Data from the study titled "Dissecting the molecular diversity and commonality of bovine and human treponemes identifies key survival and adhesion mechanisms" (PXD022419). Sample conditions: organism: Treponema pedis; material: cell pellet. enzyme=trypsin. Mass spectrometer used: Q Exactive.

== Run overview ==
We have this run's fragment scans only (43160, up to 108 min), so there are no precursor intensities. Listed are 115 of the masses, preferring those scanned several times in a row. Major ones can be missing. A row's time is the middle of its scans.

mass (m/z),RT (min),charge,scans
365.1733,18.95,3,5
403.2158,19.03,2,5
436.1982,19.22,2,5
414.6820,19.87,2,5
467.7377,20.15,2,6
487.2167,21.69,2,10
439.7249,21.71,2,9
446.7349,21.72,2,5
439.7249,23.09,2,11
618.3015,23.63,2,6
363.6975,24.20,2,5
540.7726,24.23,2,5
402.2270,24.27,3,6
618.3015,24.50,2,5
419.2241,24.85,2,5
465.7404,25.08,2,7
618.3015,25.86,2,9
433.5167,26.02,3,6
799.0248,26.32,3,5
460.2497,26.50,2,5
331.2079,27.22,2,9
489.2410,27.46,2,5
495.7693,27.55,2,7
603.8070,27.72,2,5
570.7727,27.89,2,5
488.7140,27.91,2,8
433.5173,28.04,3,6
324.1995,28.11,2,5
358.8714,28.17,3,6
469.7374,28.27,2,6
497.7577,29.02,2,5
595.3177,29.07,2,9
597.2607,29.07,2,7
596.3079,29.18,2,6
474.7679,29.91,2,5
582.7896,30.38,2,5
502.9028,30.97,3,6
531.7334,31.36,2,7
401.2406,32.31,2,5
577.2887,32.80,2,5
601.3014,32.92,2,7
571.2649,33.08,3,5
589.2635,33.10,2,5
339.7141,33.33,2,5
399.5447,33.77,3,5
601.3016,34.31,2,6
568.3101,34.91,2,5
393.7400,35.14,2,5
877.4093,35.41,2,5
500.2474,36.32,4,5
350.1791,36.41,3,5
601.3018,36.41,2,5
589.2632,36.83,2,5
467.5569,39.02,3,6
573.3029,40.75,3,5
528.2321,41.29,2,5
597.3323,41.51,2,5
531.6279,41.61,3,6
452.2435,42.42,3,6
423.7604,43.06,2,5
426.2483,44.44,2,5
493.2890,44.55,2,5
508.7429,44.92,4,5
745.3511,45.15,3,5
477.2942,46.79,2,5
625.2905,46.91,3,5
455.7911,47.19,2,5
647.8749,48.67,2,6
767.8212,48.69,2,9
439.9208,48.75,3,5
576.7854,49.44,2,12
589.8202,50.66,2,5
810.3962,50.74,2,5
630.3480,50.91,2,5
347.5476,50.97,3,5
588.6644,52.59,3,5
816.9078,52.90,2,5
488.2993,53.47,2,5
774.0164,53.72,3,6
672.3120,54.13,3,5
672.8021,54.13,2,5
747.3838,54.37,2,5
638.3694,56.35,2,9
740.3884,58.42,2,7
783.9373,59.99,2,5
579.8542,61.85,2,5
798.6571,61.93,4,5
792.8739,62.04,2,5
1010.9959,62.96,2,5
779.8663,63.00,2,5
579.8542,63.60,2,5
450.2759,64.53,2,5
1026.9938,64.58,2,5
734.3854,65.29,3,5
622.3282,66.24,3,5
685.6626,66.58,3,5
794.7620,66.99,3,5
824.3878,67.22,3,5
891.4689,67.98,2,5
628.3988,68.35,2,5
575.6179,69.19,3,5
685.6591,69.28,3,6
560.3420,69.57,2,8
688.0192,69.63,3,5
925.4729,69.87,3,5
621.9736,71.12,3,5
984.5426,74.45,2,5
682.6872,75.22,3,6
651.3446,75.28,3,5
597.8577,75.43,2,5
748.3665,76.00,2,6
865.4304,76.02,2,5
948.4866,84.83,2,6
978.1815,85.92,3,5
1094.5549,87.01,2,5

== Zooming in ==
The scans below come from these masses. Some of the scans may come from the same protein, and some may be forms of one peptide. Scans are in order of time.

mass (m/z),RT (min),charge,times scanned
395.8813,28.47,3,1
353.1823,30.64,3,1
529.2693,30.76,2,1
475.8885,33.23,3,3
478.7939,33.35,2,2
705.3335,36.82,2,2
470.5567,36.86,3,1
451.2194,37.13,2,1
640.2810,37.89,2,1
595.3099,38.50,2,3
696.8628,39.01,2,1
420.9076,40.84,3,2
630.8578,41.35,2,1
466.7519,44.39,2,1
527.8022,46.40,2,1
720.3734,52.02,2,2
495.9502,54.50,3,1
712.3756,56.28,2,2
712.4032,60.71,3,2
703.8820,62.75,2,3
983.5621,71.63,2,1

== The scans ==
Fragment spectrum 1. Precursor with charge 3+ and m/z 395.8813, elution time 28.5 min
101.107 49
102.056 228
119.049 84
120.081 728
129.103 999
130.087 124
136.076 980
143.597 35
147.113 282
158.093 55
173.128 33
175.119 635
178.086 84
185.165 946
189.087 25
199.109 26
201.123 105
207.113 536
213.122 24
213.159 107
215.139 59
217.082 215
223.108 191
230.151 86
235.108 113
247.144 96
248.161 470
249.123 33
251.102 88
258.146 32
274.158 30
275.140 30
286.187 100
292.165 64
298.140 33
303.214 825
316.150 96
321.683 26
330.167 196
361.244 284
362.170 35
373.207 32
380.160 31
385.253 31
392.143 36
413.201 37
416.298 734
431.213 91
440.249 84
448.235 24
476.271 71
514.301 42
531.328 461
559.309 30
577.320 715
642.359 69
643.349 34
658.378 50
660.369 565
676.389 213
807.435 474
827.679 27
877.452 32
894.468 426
Possible sequences:
#1 KYSFEDIKR, 0.99
Protein: Peptidase M16 domain-containing protein (TPE_0594, S5ZSN0, Treponema pedis)
Labelled peaks: 101.107 -> a1, 102.056 -> imm. E, 120.081 -> imm. F, 136.076 -> imm. Y, 143.597 -> y2-NH3++, 158.093 -> y1-NH3, 175.119 -> y1, 207.113 -> int. SF-CO, 223.108 -> int. YS-CO, 235.108 -> int. SF, 251.102 -> int. YS, 274.158 -> b2-H2O, 275.140 -> b2-NH3, 286.187 -> y2-NH3, 292.165 -> b2, 303.214 -> y2, 321.683 -> y5-H2O++, 362.170 -> b3-NH3, 392.143 -> int. FED, 416.298 -> y3, 514.301 -> y4-NH3, 531.328 -> y4, 642.359 -> y5-H2O, 660.369 -> y5, 807.435 -> y6, 894.468 -> y7

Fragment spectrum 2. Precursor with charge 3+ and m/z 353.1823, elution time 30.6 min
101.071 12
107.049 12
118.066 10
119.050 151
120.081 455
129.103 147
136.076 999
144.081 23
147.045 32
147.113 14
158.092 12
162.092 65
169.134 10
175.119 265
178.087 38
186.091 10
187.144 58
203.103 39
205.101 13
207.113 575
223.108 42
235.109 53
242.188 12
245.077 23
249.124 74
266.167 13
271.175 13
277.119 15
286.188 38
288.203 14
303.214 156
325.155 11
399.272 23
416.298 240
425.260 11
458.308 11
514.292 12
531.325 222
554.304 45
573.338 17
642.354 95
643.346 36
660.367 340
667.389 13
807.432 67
Compared with scan 1, the neutral mass is about 128.10 Da lighter. Recurring here: that scan's y1, y2, y3, y4, y5 and y6.
Possible sequences:
#1 YSFEDIKR, 0.99
Protein: Peptidase M16 domain-containing protein (TPE_0594, S5ZSN0, Treponema pedis)
Labelled peaks: 120.081 -> imm. F, 136.076 -> imm. Y, 158.092 -> y1-NH3, 175.119 -> y1, 207.113 -> int. SF-CO, 223.108 -> a2, 235.109 -> int. SF, 242.188 -> int. IK, 245.077 -> int. ED, 249.124 -> int. FE-CO, 266.167 -> y4++, 277.119 -> int. FE, 286.188 -> y2-NH3, 303.214 -> y2, 399.272 -> y3-NH3, 416.298 -> y3, 531.325 -> y4, 642.354 -> y5-H2O, 643.346 -> y5-NH3, 660.367 -> y5, 807.432 -> y6

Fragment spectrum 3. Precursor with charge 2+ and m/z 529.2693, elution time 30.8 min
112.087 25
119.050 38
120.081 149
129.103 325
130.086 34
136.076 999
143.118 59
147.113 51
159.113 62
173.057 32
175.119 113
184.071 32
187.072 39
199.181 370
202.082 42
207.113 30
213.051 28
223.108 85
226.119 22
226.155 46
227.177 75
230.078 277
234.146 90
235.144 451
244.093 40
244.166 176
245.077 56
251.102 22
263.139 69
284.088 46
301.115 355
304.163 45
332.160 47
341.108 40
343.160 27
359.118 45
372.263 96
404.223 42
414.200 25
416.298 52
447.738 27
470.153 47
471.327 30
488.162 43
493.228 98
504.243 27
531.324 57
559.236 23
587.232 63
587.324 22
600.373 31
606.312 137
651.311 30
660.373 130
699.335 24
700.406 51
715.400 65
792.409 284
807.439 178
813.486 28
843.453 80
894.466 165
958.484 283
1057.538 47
The same neutral mass as scan 2, in a different charge state and at about the same time. Shared peaks include scan 2's y1, y3, y4, y5 and y6.
Possible sequences:
#1 YSFEDIKR, 0.99
Protein: Peptidase M16 domain-containing protein (TPE_0594, S5ZSN0, Treponema pedis)
Labelled peaks: 112.087 -> imm. R-NH3, 120.081 -> imm. F, 136.076 -> imm. Y, 175.119 -> y1, 223.108 -> a2, 251.102 -> b2, 404.223 -> y6++, 416.298 -> y3, 447.738 -> y7++, 531.324 -> y4, 660.373 -> y5, 807.439 -> y6, 894.466 -> y7, 1057.538 -> parent
Likely interfering peptide: LINDAVNGADEVKPK (3+, m/z 528.29): 147.113 -> y1, 227.177 -> b2, 244.166 -> y2, 372.263 -> y3, 471.327 -> y4, 600.373 -> y5, 715.400 -> y6, 843.453 -> y8

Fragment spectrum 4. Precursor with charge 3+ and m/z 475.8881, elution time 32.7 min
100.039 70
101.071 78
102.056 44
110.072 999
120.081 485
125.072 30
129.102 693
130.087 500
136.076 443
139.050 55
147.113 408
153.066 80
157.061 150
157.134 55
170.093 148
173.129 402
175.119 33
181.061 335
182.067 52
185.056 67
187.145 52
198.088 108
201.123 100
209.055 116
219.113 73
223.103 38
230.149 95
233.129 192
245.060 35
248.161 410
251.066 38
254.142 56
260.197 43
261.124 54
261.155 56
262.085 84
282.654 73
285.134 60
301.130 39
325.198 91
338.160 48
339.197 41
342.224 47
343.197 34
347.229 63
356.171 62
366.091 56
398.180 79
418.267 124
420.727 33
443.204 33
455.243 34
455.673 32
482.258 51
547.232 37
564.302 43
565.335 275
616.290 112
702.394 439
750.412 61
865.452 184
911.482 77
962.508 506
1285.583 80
Possible sequences:
#1 NM[Oxidation]SDPYHFAVTK, 0.99
Protein: Peptidase M16 domain-containing protein (TPE_0594, S5ZSN0, Treponema pedis)
Labelled peaks: 110.072 -> imm. H, 120.081 -> imm. F, 129.102 -> y1-H2O, 130.087 -> y1-NH3, 136.076 -> imm. Y, 147.113 -> y1, 198.088 -> b2-CH4SO, 201.123 -> y4-NH3++, 219.113 -> int. FA, 230.149 -> y2-H2O, 233.129 -> int. PY-CO, 245.060 -> b2-NH3, 248.161 -> y2, 261.124 -> int. PY, 262.085 -> b2, 285.134 -> int. HF, 301.130 -> int. YH, 347.229 -> y3, 356.171 -> int. HFA, 398.180 -> int. PYH, 418.267 -> y4, 455.243 -> int. HFAV, 565.335 -> y5, 616.290 -> int. PYHFA, 702.394 -> y6, 865.452 -> y7, 962.508 -> y8

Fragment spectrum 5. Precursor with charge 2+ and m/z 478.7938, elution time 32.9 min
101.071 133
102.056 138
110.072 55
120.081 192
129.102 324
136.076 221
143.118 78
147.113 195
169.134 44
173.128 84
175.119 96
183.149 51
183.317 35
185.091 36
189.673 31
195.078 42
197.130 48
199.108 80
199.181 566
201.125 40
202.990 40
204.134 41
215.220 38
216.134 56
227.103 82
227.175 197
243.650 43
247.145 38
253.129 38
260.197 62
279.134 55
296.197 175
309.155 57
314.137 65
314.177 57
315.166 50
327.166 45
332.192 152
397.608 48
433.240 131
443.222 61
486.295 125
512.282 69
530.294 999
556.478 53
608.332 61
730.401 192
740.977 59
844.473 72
Possible sequences:
#1 IISIPTQGK, 0.99
Protein: RNA methyltransferase (TPE_1733, S5ZNP0, Treponema pedis)
Labelled peaks: 101.071 -> imm. Q, 129.102 -> y1-H2O, 147.113 -> y1, 173.128 -> int. IS-CO, 199.108 -> int. PT, 199.181 -> a2, 201.125 -> int. IS, 204.134 -> y2, 227.175 -> b2, 296.197 -> b3-H2O, 309.155 -> int. PTQ-H2O, 315.166 -> y3-NH3, 327.166 -> int. PTQ, 332.192 -> y3, 433.240 -> y4, 512.282 -> y5-H2O, 530.294 -> y5

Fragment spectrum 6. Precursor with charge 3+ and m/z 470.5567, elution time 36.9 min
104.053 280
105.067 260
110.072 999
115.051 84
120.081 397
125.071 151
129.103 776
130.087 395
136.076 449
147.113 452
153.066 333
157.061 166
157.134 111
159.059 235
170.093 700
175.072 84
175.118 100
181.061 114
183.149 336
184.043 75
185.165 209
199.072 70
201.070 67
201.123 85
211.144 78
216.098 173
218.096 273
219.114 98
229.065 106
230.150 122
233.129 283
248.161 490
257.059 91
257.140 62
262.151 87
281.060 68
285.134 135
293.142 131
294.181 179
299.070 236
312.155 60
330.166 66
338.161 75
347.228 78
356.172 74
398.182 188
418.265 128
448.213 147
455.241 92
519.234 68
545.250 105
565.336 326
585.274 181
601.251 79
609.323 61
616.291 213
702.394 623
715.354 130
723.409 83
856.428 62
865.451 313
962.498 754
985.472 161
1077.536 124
Compared with scan 4, this peptide measures about 15.99 Da lighter. The peaks in common include scan 4's y1, y2, y3, y4, y5, y6, y7 and y8.
Possible sequences:
#1 NMSDPYHFAVTK, 0.99
Protein: Peptidase M16 domain-containing protein (TPE_0594, S5ZSN0, Treponema pedis)
Labelled peaks: 104.053 -> imm. M, 110.072 -> imm. H, 120.081 -> imm. F, 129.103 -> y1-H2O, 130.087 -> y1-NH3, 136.076 -> imm. Y, 147.113 -> y1, 201.123 -> y4-NH3++, 218.096 -> a2, 219.114 -> int. FA, 229.065 -> b2-NH3, 230.150 -> y2-H2O, 248.161 -> y2, 257.140 -> int. HF-CO, 285.134 -> int. HF, 347.228 -> y3, 356.172 -> int. HFA, 398.182 -> int. PYH, 418.265 -> y4, 455.241 -> int. HFAV, 519.234 -> int. YHFA, 545.250 -> int. PYHF, 565.336 -> y5, 616.291 -> int. PYHFA, 702.394 -> y6, 715.354 -> int. PYHFAV, 865.451 -> y7, 962.498 -> y8, 1077.536 -> y9

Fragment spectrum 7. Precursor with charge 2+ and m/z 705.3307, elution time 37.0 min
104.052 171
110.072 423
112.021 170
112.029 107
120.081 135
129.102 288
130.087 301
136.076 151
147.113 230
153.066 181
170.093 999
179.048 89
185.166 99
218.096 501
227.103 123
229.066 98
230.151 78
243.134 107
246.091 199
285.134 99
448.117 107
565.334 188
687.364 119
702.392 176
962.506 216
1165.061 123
The same neutral mass as scan 6, in a different charge state and at about the same time. The peaks in common include that scan's y1, y5, y6 and y8.
Possible sequences:
#1 NMSDPYHFAVTK, 0.90
Protein: Peptidase M16 domain-containing protein (TPE_0594, S5ZSN0, Treponema pedis)
Labelled peaks: 104.052 -> imm. M, 110.072 -> imm. H, 120.081 -> imm. F, 129.102 -> y1-H2O, 130.087 -> y1-NH3, 136.076 -> imm. Y, 147.113 -> y1, 218.096 -> a2, 229.066 -> b2-NH3, 230.151 -> y2-H2O, 246.091 -> b2, 285.134 -> int. HF, 565.334 -> y5, 702.392 -> y6, 962.506 -> y8

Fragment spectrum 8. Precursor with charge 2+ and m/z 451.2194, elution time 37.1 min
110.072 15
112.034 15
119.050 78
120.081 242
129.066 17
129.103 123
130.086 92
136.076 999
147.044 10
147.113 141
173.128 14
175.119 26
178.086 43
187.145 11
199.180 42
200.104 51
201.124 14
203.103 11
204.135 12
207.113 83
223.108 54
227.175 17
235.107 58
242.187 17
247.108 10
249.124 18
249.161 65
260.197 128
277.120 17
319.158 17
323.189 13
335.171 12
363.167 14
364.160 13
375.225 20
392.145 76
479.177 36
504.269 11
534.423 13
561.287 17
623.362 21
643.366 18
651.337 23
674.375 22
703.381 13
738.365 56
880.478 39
Compared with scan 3, the neutral mass is about 156.10 Da lighter. Shifted by that mass: scan 3's y3 to 260.197 (y2 here), y4 to 375.225 (y3 here), y5 to 504.269 (y4 here), y6 to 651.337 (y5 here), y7 to 738.365 (y6 here).
Possible sequences:
#1 YSFEDIK, 0.99
Protein: Peptidase M16 domain-containing protein (TPE_0594, S5ZSN0, Treponema pedis)
Labelled peaks: 120.081 -> imm. F, 129.103 -> y1-H2O, 130.086 -> y1-NH3, 136.076 -> imm. Y, 147.113 -> y1, 207.113 -> int. SF-CO, 223.108 -> a2, 235.107 -> int. SF, 242.187 -> y2-H2O, 249.124 -> int. FE-CO, 260.197 -> y2, 277.120 -> int. FE, 375.225 -> y3, 392.145 -> int. FED, 479.177 -> int. SFED, 504.269 -> y4, 651.337 -> y5, 738.365 -> y6

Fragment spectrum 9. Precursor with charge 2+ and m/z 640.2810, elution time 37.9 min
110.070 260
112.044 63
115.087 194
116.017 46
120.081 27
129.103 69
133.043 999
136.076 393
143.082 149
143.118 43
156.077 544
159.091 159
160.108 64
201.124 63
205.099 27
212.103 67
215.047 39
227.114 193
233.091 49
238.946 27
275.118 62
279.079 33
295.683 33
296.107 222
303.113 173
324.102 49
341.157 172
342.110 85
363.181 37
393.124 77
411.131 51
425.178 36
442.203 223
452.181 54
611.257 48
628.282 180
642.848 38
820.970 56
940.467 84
Possible sequences:
#1 AAC[Carbamidomethyl]YSVWTNAH, 0.99
Protein: Peptidase M16 domain-containing protein (TPE_0594, S5ZSN0, Treponema pedis)
Labelled peaks: 110.070 -> imm. H, 115.087 -> a2, 133.043 -> imm. C(cam), 136.076 -> imm. Y, 143.082 -> b2, 156.077 -> y1, 159.091 -> imm. W, 227.114 -> y2, 275.118 -> a3, 296.107 -> int. C[Carbamidomethyl]Y-CO, 303.113 -> b3, 324.102 -> int. C[Carbamidomethyl]Y, 341.157 -> y3, 393.124 -> int. C[Carbamidomethyl]YS-H2O, 411.131 -> int. C[Carbamidomethyl]YS, 425.178 -> y4-NH3, 442.203 -> y4, 611.257 -> y5-NH3, 628.282 -> y5

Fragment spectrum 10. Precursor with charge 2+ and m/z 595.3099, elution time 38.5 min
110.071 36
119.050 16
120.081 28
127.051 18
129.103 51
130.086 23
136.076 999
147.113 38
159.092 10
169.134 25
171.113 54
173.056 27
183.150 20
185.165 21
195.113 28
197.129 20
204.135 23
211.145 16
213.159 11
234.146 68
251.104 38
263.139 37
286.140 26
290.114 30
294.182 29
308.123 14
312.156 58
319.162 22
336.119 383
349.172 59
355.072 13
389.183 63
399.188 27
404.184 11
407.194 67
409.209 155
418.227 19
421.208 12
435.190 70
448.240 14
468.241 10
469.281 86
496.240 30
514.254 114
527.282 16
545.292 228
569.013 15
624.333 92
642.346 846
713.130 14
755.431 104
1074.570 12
Possible sequences:
#1 GDYVIPPVDSK, 0.99
Protein: Peptidase M16 domain-containing protein (TPE_0594, S5ZSN0, Treponema pedis)
Labelled peaks: 129.103 -> y1-H2O, 130.086 -> y1-NH3, 136.076 -> imm. Y, 147.113 -> y1, 169.134 -> int. PV-CO, 173.056 -> b2, 183.150 -> int. IP-CO, 185.165 -> int. VI-CO, 195.113 -> int. PP, 197.129 -> int. PV, 211.145 -> int. IP, 213.159 -> int. VI, 234.146 -> y2, 263.139 -> int. YV, 294.182 -> int. PPV, 308.123 -> a3, 312.156 -> int. PVD, 336.119 -> b3, 349.172 -> y3, 399.188 -> int. PVDS, 407.194 -> a4, 409.209 -> int. PPVD, 435.190 -> b4, 448.240 -> y4, 496.240 -> int. PPVDS, 527.282 -> y5-H2O, 545.292 -> y5, 624.333 -> y6-H2O, 642.346 -> y6, 755.431 -> y7

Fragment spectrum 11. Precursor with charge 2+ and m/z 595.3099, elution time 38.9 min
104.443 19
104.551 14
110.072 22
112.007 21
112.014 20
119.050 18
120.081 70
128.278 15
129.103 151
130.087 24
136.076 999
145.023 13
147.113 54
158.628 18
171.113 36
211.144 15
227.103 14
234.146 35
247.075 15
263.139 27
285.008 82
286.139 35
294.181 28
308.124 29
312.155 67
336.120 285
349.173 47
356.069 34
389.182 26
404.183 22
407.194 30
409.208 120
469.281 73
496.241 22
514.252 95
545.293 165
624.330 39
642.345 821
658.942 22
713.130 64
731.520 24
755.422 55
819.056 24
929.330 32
The same precursor as scan 10 and at about the same time. Recurring here: that scan's b3, y1, y2, y3, y5, y6 and y7.
Possible sequences:
#1 GDYVIPPVDSK, 0.99
Protein: Peptidase M16 domain-containing protein (TPE_0594, S5ZSN0, Treponema pedis)
Labelled peaks: 129.103 -> y1-H2O, 130.087 -> y1-NH3, 136.076 -> imm. Y, 147.113 -> y1, 211.144 -> int. IP, 234.146 -> y2, 263.139 -> int. YV, 294.181 -> int. PPV, 308.124 -> a3, 312.155 -> int. PVD, 336.120 -> b3, 349.173 -> y3, 409.208 -> int. PPVD, 496.241 -> int. PPVDS, 545.293 -> y5, 624.330 -> y6-H2O, 642.345 -> y6, 755.422 -> y7

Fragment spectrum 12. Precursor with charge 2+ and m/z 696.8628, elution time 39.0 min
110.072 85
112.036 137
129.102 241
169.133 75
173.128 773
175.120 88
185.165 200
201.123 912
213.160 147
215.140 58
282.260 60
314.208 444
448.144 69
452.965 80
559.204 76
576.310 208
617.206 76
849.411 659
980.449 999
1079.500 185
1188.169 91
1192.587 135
Possible sequences:
#1 TVLVMGSEGSGISR, 0.90
Protein: RNA methyltransferase (TPE_1733, S5ZNP0, Treponema pedis)
Labelled peaks: 173.128 -> a2, 175.120 -> y1, 185.165 -> int. VL-CO, 201.123 -> b2, 213.160 -> int. VL, 314.208 -> b3, 576.310 -> y6, 849.411 -> y9, 980.449 -> y10, 1079.500 -> y11, 1192.587 -> y12

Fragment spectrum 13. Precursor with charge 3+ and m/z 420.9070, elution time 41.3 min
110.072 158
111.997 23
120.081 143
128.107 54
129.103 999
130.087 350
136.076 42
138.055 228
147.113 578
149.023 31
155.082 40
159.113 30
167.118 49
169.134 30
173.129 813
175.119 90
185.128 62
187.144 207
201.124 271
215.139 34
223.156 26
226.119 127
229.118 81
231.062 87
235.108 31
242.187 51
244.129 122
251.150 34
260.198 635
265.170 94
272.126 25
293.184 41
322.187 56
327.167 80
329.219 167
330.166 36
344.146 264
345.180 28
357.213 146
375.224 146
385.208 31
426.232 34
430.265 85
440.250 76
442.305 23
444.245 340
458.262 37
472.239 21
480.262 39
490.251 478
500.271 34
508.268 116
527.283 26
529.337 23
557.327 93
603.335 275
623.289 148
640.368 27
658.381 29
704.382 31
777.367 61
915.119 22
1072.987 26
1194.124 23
Possible sequences:
#1 SIKDITIDDLK, 0.99
Protein: Peptidase M16 domain-containing protein (TPE_0594, S5ZSN0, Treponema pedis)
Labelled peaks: 129.103 -> y1-H2O, 130.087 -> y1-NH3, 147.113 -> y1, 173.129 -> a2, 187.144 -> int. IT-CO, 201.124 -> b2, 215.139 -> int. IT, 229.118 -> int. DI, 231.062 -> int. DD, 242.187 -> y2-H2O, 244.129 -> int. KD, 260.198 -> y2, 329.219 -> b3, 330.166 -> int. DIT, 344.146 -> int. IDD, 357.213 -> y3-H2O, 375.224 -> y3, 426.232 -> b4-H2O, 444.245 -> b4, 458.262 -> int. KDIT, 472.239 -> y4-H2O, 490.251 -> y4, 529.337 -> a5, 557.327 -> b5, 603.335 -> y5, 640.368 -> b6-H2O, 658.381 -> b6, 704.382 -> y6

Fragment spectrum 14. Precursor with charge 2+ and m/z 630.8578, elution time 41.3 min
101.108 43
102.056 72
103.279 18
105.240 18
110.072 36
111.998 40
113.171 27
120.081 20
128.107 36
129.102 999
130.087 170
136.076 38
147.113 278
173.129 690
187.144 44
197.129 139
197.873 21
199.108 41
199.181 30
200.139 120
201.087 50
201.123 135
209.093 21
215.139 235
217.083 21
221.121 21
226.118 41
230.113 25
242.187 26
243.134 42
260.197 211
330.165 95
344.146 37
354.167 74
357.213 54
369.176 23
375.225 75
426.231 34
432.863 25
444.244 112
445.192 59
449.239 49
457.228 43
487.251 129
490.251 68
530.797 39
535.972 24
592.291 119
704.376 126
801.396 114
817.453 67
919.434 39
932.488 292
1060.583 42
The same neutral mass as scan 13, at another charge and at about the same time. The peaks in common include scan 13's b2, b4, y1, y2, y3, y4 and y6.
Possible sequences:
#1 SIKDITIDDLK, 0.99
Protein: Peptidase M16 domain-containing protein (TPE_0594, S5ZSN0, Treponema pedis)
Labelled peaks: 101.108 -> imm. K, 129.102 -> y1-H2O, 130.087 -> y1-NH3, 147.113 -> y1, 173.129 -> a2, 187.144 -> int. IT-CO, 197.129 -> int. IT-H2O, 201.123 -> b2, 215.139 -> int. IT, 242.187 -> y2-H2O, 260.197 -> y2, 330.165 -> int. DIT, 344.146 -> int. IDD, 357.213 -> y3-H2O, 375.225 -> y3, 426.231 -> b4-H2O, 444.244 -> b4, 445.192 -> int. TIDD, 457.228 -> int. IDDL, 490.251 -> y4, 530.797 -> y9++, 704.376 -> y6, 817.453 -> y7, 932.488 -> y8, 1060.583 -> y9

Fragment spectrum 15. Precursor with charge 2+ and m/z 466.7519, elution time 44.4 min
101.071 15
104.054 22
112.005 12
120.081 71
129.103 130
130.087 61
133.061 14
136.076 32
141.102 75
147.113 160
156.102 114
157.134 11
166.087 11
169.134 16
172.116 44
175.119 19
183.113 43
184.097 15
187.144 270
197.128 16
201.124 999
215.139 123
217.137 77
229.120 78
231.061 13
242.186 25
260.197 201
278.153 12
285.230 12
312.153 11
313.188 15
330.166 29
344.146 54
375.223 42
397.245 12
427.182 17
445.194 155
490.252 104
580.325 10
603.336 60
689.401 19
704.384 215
Compared with scan 13, this peptide measures about 328.21 Da lighter. Shared peaks include that scan's y1, y2, y3, y4, y5 and y6. Shifted by that mass: that scan's b5 to 229.120 (b2 here), b6 to 330.166 (b3 here).
Possible sequences:
#1 DITIDDLK, 0.98
Protein: Peptidase M16 domain-containing protein (TPE_0594, S5ZSN0, Treponema pedis)
Labelled peaks: 129.103 -> y1-H2O, 130.087 -> y1-NH3, 147.113 -> y1, 187.144 -> int. IT-CO, 197.128 -> int. IT-H2O, 201.124 -> a2, 215.139 -> int. IT, 229.120 -> b2, 231.061 -> int. DD, 242.186 -> y2-H2O, 260.197 -> y2, 312.153 -> b3-H2O, 330.166 -> b3, 344.146 -> int. IDD, 375.223 -> y3, 445.194 -> int. TIDD, 490.252 -> y4, 603.336 -> y5, 704.384 -> y6

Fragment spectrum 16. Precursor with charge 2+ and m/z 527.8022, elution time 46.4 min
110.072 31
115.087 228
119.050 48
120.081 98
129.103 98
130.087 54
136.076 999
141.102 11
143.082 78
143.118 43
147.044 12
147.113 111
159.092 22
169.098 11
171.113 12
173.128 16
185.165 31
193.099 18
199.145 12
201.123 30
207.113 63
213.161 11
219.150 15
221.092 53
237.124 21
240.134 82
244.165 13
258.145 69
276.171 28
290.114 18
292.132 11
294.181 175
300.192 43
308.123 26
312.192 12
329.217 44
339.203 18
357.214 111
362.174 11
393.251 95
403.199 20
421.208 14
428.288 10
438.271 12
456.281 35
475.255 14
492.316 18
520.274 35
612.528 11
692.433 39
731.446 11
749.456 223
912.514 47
Possible sequences:
#1 AAYGSLVVFK, 0.99
Protein: Peptidase M16 domain-containing protein (TPE_0594, S5ZSN0, Treponema pedis)
Labelled peaks: 115.087 -> a2, 120.081 -> imm. F, 129.103 -> y1-H2O, 130.087 -> y1-NH3, 136.076 -> imm. Y, 143.082 -> b2, 147.113 -> y1, 173.128 -> int. SL-CO, 185.165 -> int. LV-CO, 193.099 -> int. YG-CO, 199.145 -> int. VV, 201.123 -> int. SL, 213.161 -> int. LV, 221.092 -> int. YG, 240.134 -> int. GSL-H2O, 258.145 -> int. GSL, 276.171 -> y2-H2O, 290.114 -> int. YGS-H2O, 294.181 -> y2, 300.192 -> int. SLV, 308.123 -> int. YGS, 357.214 -> int. GSLV, 393.251 -> y3, 421.208 -> int. YGSL, 492.316 -> y4, 692.433 -> y6, 731.446 -> y7-H2O, 749.456 -> y7, 912.514 -> y8

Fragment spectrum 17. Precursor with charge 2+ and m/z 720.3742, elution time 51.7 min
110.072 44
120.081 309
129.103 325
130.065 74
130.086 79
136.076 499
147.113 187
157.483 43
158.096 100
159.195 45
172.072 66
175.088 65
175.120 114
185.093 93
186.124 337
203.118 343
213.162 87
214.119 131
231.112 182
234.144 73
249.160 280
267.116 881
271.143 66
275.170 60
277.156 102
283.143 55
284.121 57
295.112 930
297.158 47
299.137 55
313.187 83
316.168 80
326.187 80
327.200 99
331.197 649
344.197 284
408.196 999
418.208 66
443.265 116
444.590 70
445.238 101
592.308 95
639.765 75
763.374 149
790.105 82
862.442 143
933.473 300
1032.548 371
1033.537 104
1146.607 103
Possible sequences:
#1 M[Oxidation]FIVAVGNFNPSK, 0.99
Protein: Peptidase M16 domain-containing protein (TPE_0594, S5ZSN0, Treponema pedis)
Labelled peaks: 120.081 -> imm. F, 129.103 -> y1-H2O, 130.086 -> y1-NH3, 147.113 -> y1, 172.072 -> int. GN, 185.093 -> int. PS, 213.162 -> int. IV, 231.112 -> b2-CH4SO, 234.144 -> y2, 267.116 -> a2, 295.112 -> b2, 299.137 -> int. NPS, 313.187 -> y3-H2O, 327.200 -> int. VAVG, 331.197 -> y3, 344.197 -> b3-CH4SO, 408.196 -> b3, 418.208 -> int. VGNF, 443.265 -> b4-CH4SO, 445.238 -> y4, 592.308 -> y5, 763.374 -> y7, 862.442 -> y8, 933.473 -> y9, 1032.548 -> y10

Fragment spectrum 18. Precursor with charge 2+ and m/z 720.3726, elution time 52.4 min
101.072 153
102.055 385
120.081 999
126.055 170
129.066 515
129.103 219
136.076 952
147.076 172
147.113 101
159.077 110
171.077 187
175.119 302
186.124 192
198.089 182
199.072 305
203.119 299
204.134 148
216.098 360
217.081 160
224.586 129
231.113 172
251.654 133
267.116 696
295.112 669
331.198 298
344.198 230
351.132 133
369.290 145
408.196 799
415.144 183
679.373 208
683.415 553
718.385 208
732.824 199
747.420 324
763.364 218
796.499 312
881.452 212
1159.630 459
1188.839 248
Same precursor as scan 17. The peaks in common include that scan's b2, b3, y1 and y3.
Possible sequences:
#1 M[Oxidation]FIVAVGNFNPSK, 0.90
Protein: Peptidase M16 domain-containing protein (TPE_0594, S5ZSN0, Treponema pedis)
Labelled peaks: 120.081 -> imm. F, 129.103 -> y1-H2O, 147.113 -> y1, 231.113 -> b2-CH4SO, 267.116 -> a2, 295.112 -> b2, 331.198 -> y3, 344.198 -> b3-CH4SO, 408.196 -> b3

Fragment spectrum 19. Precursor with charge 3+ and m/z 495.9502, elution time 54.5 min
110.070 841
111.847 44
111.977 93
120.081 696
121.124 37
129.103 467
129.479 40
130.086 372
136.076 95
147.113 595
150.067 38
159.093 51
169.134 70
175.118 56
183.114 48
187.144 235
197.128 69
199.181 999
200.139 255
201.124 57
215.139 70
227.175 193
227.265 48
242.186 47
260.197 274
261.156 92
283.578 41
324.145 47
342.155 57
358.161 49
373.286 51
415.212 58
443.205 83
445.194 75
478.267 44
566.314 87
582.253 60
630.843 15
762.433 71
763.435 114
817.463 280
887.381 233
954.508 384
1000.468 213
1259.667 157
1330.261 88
Possible sequences:
#1 IITGFHSIDEILK, 0.99
Protein: RNA methyltransferase (TPE_1733, S5ZNP0, Treponema pedis)
Labelled peaks: 110.070 -> imm. H, 120.081 -> imm. F, 129.103 -> y1-H2O, 130.086 -> y1-NH3, 147.113 -> y1, 183.114 -> int. SI-H2O, 187.144 -> y3++, 197.128 -> int. IT-H2O, 199.181 -> a2, 201.124 -> int. SI, 215.139 -> int. IT, 227.175 -> b2, 242.186 -> y2-H2O, 260.197 -> y2, 342.155 -> int. GFH, 358.161 -> int. IDE, 373.286 -> y3, 443.205 -> int. TGFH, 445.194 -> int. SIDE, 817.463 -> y7, 954.508 -> y8, 1259.667 -> y11

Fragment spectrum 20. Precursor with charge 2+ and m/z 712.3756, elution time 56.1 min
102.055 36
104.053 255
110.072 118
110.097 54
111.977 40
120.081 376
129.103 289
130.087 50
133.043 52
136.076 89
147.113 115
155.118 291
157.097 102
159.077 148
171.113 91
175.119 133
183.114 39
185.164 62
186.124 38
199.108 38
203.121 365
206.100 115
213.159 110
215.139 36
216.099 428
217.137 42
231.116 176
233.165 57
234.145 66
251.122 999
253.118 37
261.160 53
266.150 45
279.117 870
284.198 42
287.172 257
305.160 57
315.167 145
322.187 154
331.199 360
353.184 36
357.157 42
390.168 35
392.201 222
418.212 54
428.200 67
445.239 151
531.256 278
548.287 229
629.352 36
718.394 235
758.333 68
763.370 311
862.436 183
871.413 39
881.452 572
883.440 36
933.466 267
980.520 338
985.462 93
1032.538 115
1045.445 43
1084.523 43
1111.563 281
Compared with scan 18, this peptide measures about 15.99 Da lighter. The peaks in common include that scan's y1 and y3. Moved by the same mass: that scan's b2 to 279.117, b3 to 392.201.
Possible sequences:
#1 MFIVAVGNFNPSK, 0.99
Protein: Peptidase M16 domain-containing protein (TPE_0594, S5ZSN0, Treponema pedis)
Labelled peaks: 104.053 -> imm. M, 120.081 -> imm. F, 129.103 -> y1-H2O, 130.087 -> y1-NH3, 147.113 -> y1, 157.097 -> int. VG, 171.113 -> int. VA, 185.164 -> int. IV-CO, 213.159 -> int. IV, 233.165 -> int. FI-CO, 234.145 -> y2, 251.122 -> a2, 261.160 -> int. FI, 279.117 -> b2, 284.198 -> int. IVA, 331.199 -> y3, 392.201 -> b3, 445.239 -> y4, 718.394 -> b7, 763.370 -> y7, 862.436 -> y8, 933.466 -> y9, 1032.538 -> y10
Likely interfering peptide: TGGVMVYGIPEFR (2+, m/z 713.36): 159.077 -> b2, 175.119 -> y1, 216.099 -> b3, 315.167 -> b4, 322.187 -> y2, 881.452 -> y7, 980.520 -> y8, 1111.563 -> y9

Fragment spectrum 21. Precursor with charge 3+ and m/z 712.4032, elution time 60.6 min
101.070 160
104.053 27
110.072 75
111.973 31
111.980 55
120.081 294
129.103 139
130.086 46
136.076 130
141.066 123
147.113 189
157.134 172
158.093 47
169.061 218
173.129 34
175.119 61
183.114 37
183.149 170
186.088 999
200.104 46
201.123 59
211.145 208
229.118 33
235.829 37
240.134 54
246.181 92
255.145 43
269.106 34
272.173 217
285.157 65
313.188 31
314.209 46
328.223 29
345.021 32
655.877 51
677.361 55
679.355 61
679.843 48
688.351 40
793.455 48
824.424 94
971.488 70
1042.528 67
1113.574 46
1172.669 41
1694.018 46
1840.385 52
Possible sequences:
#1 ANVPLISMHTLDNGITVIVK, 0.90
Protein: Peptidase M16 domain-containing protein (TPE_0594, S5ZSN0, Treponema pedis)
Labelled peaks: 104.053 -> imm. M, 110.072 -> imm. H, 129.103 -> y1-H2O, 130.086 -> y1-NH3, 147.113 -> y1, 158.093 -> a2, 169.061 -> b2-NH3, 186.088 -> b2, 246.181 -> y2, 285.157 -> b3, 314.209 -> int. LIS, 328.223 -> y6-NH3++, 679.355 -> int. PLISMH

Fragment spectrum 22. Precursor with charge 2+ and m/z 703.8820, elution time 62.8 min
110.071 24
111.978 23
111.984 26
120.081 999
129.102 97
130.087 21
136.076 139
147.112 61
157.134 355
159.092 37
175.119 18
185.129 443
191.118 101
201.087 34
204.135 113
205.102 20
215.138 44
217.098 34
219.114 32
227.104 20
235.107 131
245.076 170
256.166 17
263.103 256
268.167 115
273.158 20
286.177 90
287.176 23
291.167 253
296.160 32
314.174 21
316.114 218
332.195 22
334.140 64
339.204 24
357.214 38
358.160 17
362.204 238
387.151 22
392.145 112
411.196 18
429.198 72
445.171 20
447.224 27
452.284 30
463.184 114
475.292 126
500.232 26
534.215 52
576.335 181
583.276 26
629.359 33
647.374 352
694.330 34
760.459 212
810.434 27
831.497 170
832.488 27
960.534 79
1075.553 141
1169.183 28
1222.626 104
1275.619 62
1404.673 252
Possible sequences:
#1 LAFDEAIATLASGK, 0.99
Protein: Peptidase M16 domain-containing protein (TPE_0594, S5ZSN0, Treponema pedis)
Labelled peaks: 120.081 -> imm. F, 129.102 -> y1-H2O, 130.087 -> y1-NH3, 147.112 -> y1, 157.134 -> a2, 185.129 -> b2, 191.118 -> int. AF-CO, 201.087 -> int. EA, 204.135 -> y2, 215.138 -> int. TL, 219.114 -> int. AF, 235.107 -> int. FD-CO, 245.076 -> int. DE, 256.166 -> int. AIA, 263.103 -> int. FD, 268.167 -> int. IAT-H2O, 273.158 -> y3-H2O, 286.177 -> int. IAT, 291.167 -> y3, 316.114 -> int. DEA, 332.195 -> b3, 334.140 -> int. AFD, 357.214 -> int. AIAT, 362.204 -> y4, 392.145 -> int. FDE, 429.198 -> int. DEAI, 447.224 -> b4, 463.184 -> int. AFDE, 475.292 -> y5, 576.335 -> y6, 629.359 -> y7-H2O, 647.374 -> y7, 760.459 -> y8, 831.497 -> y9, 960.534 -> y10, 1075.553 -> y11, 1222.626 -> y12

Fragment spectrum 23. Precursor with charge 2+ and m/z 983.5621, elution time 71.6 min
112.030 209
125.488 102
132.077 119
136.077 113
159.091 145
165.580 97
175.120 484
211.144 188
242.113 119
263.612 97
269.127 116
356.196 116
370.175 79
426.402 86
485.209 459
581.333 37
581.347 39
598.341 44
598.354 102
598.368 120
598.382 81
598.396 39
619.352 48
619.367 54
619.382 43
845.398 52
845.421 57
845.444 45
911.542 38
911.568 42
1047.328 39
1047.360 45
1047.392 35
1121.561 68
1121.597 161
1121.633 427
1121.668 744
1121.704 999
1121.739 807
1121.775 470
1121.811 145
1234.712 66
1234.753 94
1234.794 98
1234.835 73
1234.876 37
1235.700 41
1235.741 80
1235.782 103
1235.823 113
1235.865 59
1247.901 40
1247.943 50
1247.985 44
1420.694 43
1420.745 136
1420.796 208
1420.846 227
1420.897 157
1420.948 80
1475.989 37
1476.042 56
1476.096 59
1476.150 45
Possible sequences:
#1 TSAGASAWIPIITVPNLVR, 0.90
Protein: RNA methyltransferase (TPE_1733, S5ZNP0, Treponema pedis)
Labelled peaks: 159.091 -> imm. W, 175.120 -> y1, 242.113 -> b3-H2O, 370.175 -> b5-H2O, 581.347 -> y5-NH3, 598.368 -> y5, 845.421 -> b9, 911.568 -> y8, 1121.704 -> y10, 1234.794 -> y11

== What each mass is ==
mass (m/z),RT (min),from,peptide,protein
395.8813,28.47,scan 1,KYSFEDIKR,Peptidase M16 domain-containing protein (S5ZSN0)
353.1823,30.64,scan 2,YSFEDIKR,Peptidase M16 domain-containing protein (S5ZSN0)
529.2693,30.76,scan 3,YSFEDIKR,Peptidase M16 domain-containing protein (S5ZSN0)
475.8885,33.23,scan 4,NM[Oxidation]SDPYHFAVTK,Peptidase M16 domain-containing protein (S5ZSN0)
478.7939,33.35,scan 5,IISIPTQGK,RNA methyltransferase (S5ZNP0)
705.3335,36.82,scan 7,NMSDPYHFAVTK,Peptidase M16 domain-containing protein (S5ZSN0)
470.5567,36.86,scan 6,NMSDPYHFAVTK,Peptidase M16 domain-containing protein (S5ZSN0)
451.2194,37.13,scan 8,YSFEDIK,Peptidase M16 domain-containing protein (S5ZSN0)
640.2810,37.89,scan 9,AAC[Carbamidomethyl]YSVWTNAH,Peptidase M16 domain-containing protein (S5ZSN0)
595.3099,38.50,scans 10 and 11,GDYVIPPVDSK,Peptidase M16 domain-containing protein (S5ZSN0)
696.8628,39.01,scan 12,TVLVMGSEGSGISR,RNA methyltransferase (S5ZNP0)
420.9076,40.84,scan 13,SIKDITIDDLK,Peptidase M16 domain-containing protein (S5ZSN0)
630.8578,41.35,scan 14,SIKDITIDDLK,Peptidase M16 domain-containing protein (S5ZSN0)
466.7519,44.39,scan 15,DITIDDLK,Peptidase M16 domain-containing protein (S5ZSN0)
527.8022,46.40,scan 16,AAYGSLVVFK,Peptidase M16 domain-containing protein (S5ZSN0)
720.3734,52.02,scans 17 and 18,M[Oxidation]FIVAVGNFNPSK,Peptidase M16 domain-containing protein (S5ZSN0)
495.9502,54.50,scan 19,IITGFHSIDEILK,RNA methyltransferase (S5ZNP0)
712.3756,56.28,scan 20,MFIVAVGNFNPSK,Peptidase M16 domain-containing protein (S5ZSN0)
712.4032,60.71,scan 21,ANVPLISMHTLDNGITVIVK,Peptidase M16 domain-containing protein (S5ZSN0)
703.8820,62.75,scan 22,LAFDEAIATLASGK,Peptidase M16 domain-containing protein (S5ZSN0)
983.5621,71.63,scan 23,TSAGASAWIPIITVPNLVR,RNA methyltransferase (S5ZNP0)

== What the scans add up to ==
- Scans 1, 2, 3, 4, 6, 7, 8, 9, 10, 11, 13, 14, 15, 16, 17, 18, 20, 21 and 22: 12 peptides of Peptidase M16 domain-containing protein (TPE_0594, S5ZSN0, Treponema pedis). These scans cover residues 40-59, 101-109, 173-184, 205-215, 227-239, 286-296, 321-331, 335-344 and 353-366 of its 491 residues.
- Scans 5, 12, 19 and 23: 4 peptides of RNA methyltransferase (TPE_1733, S5ZNP0, Treponema pedis). These scans cover residues 4-16, 156-174, 205-218 and 227-235 of its 258 residues.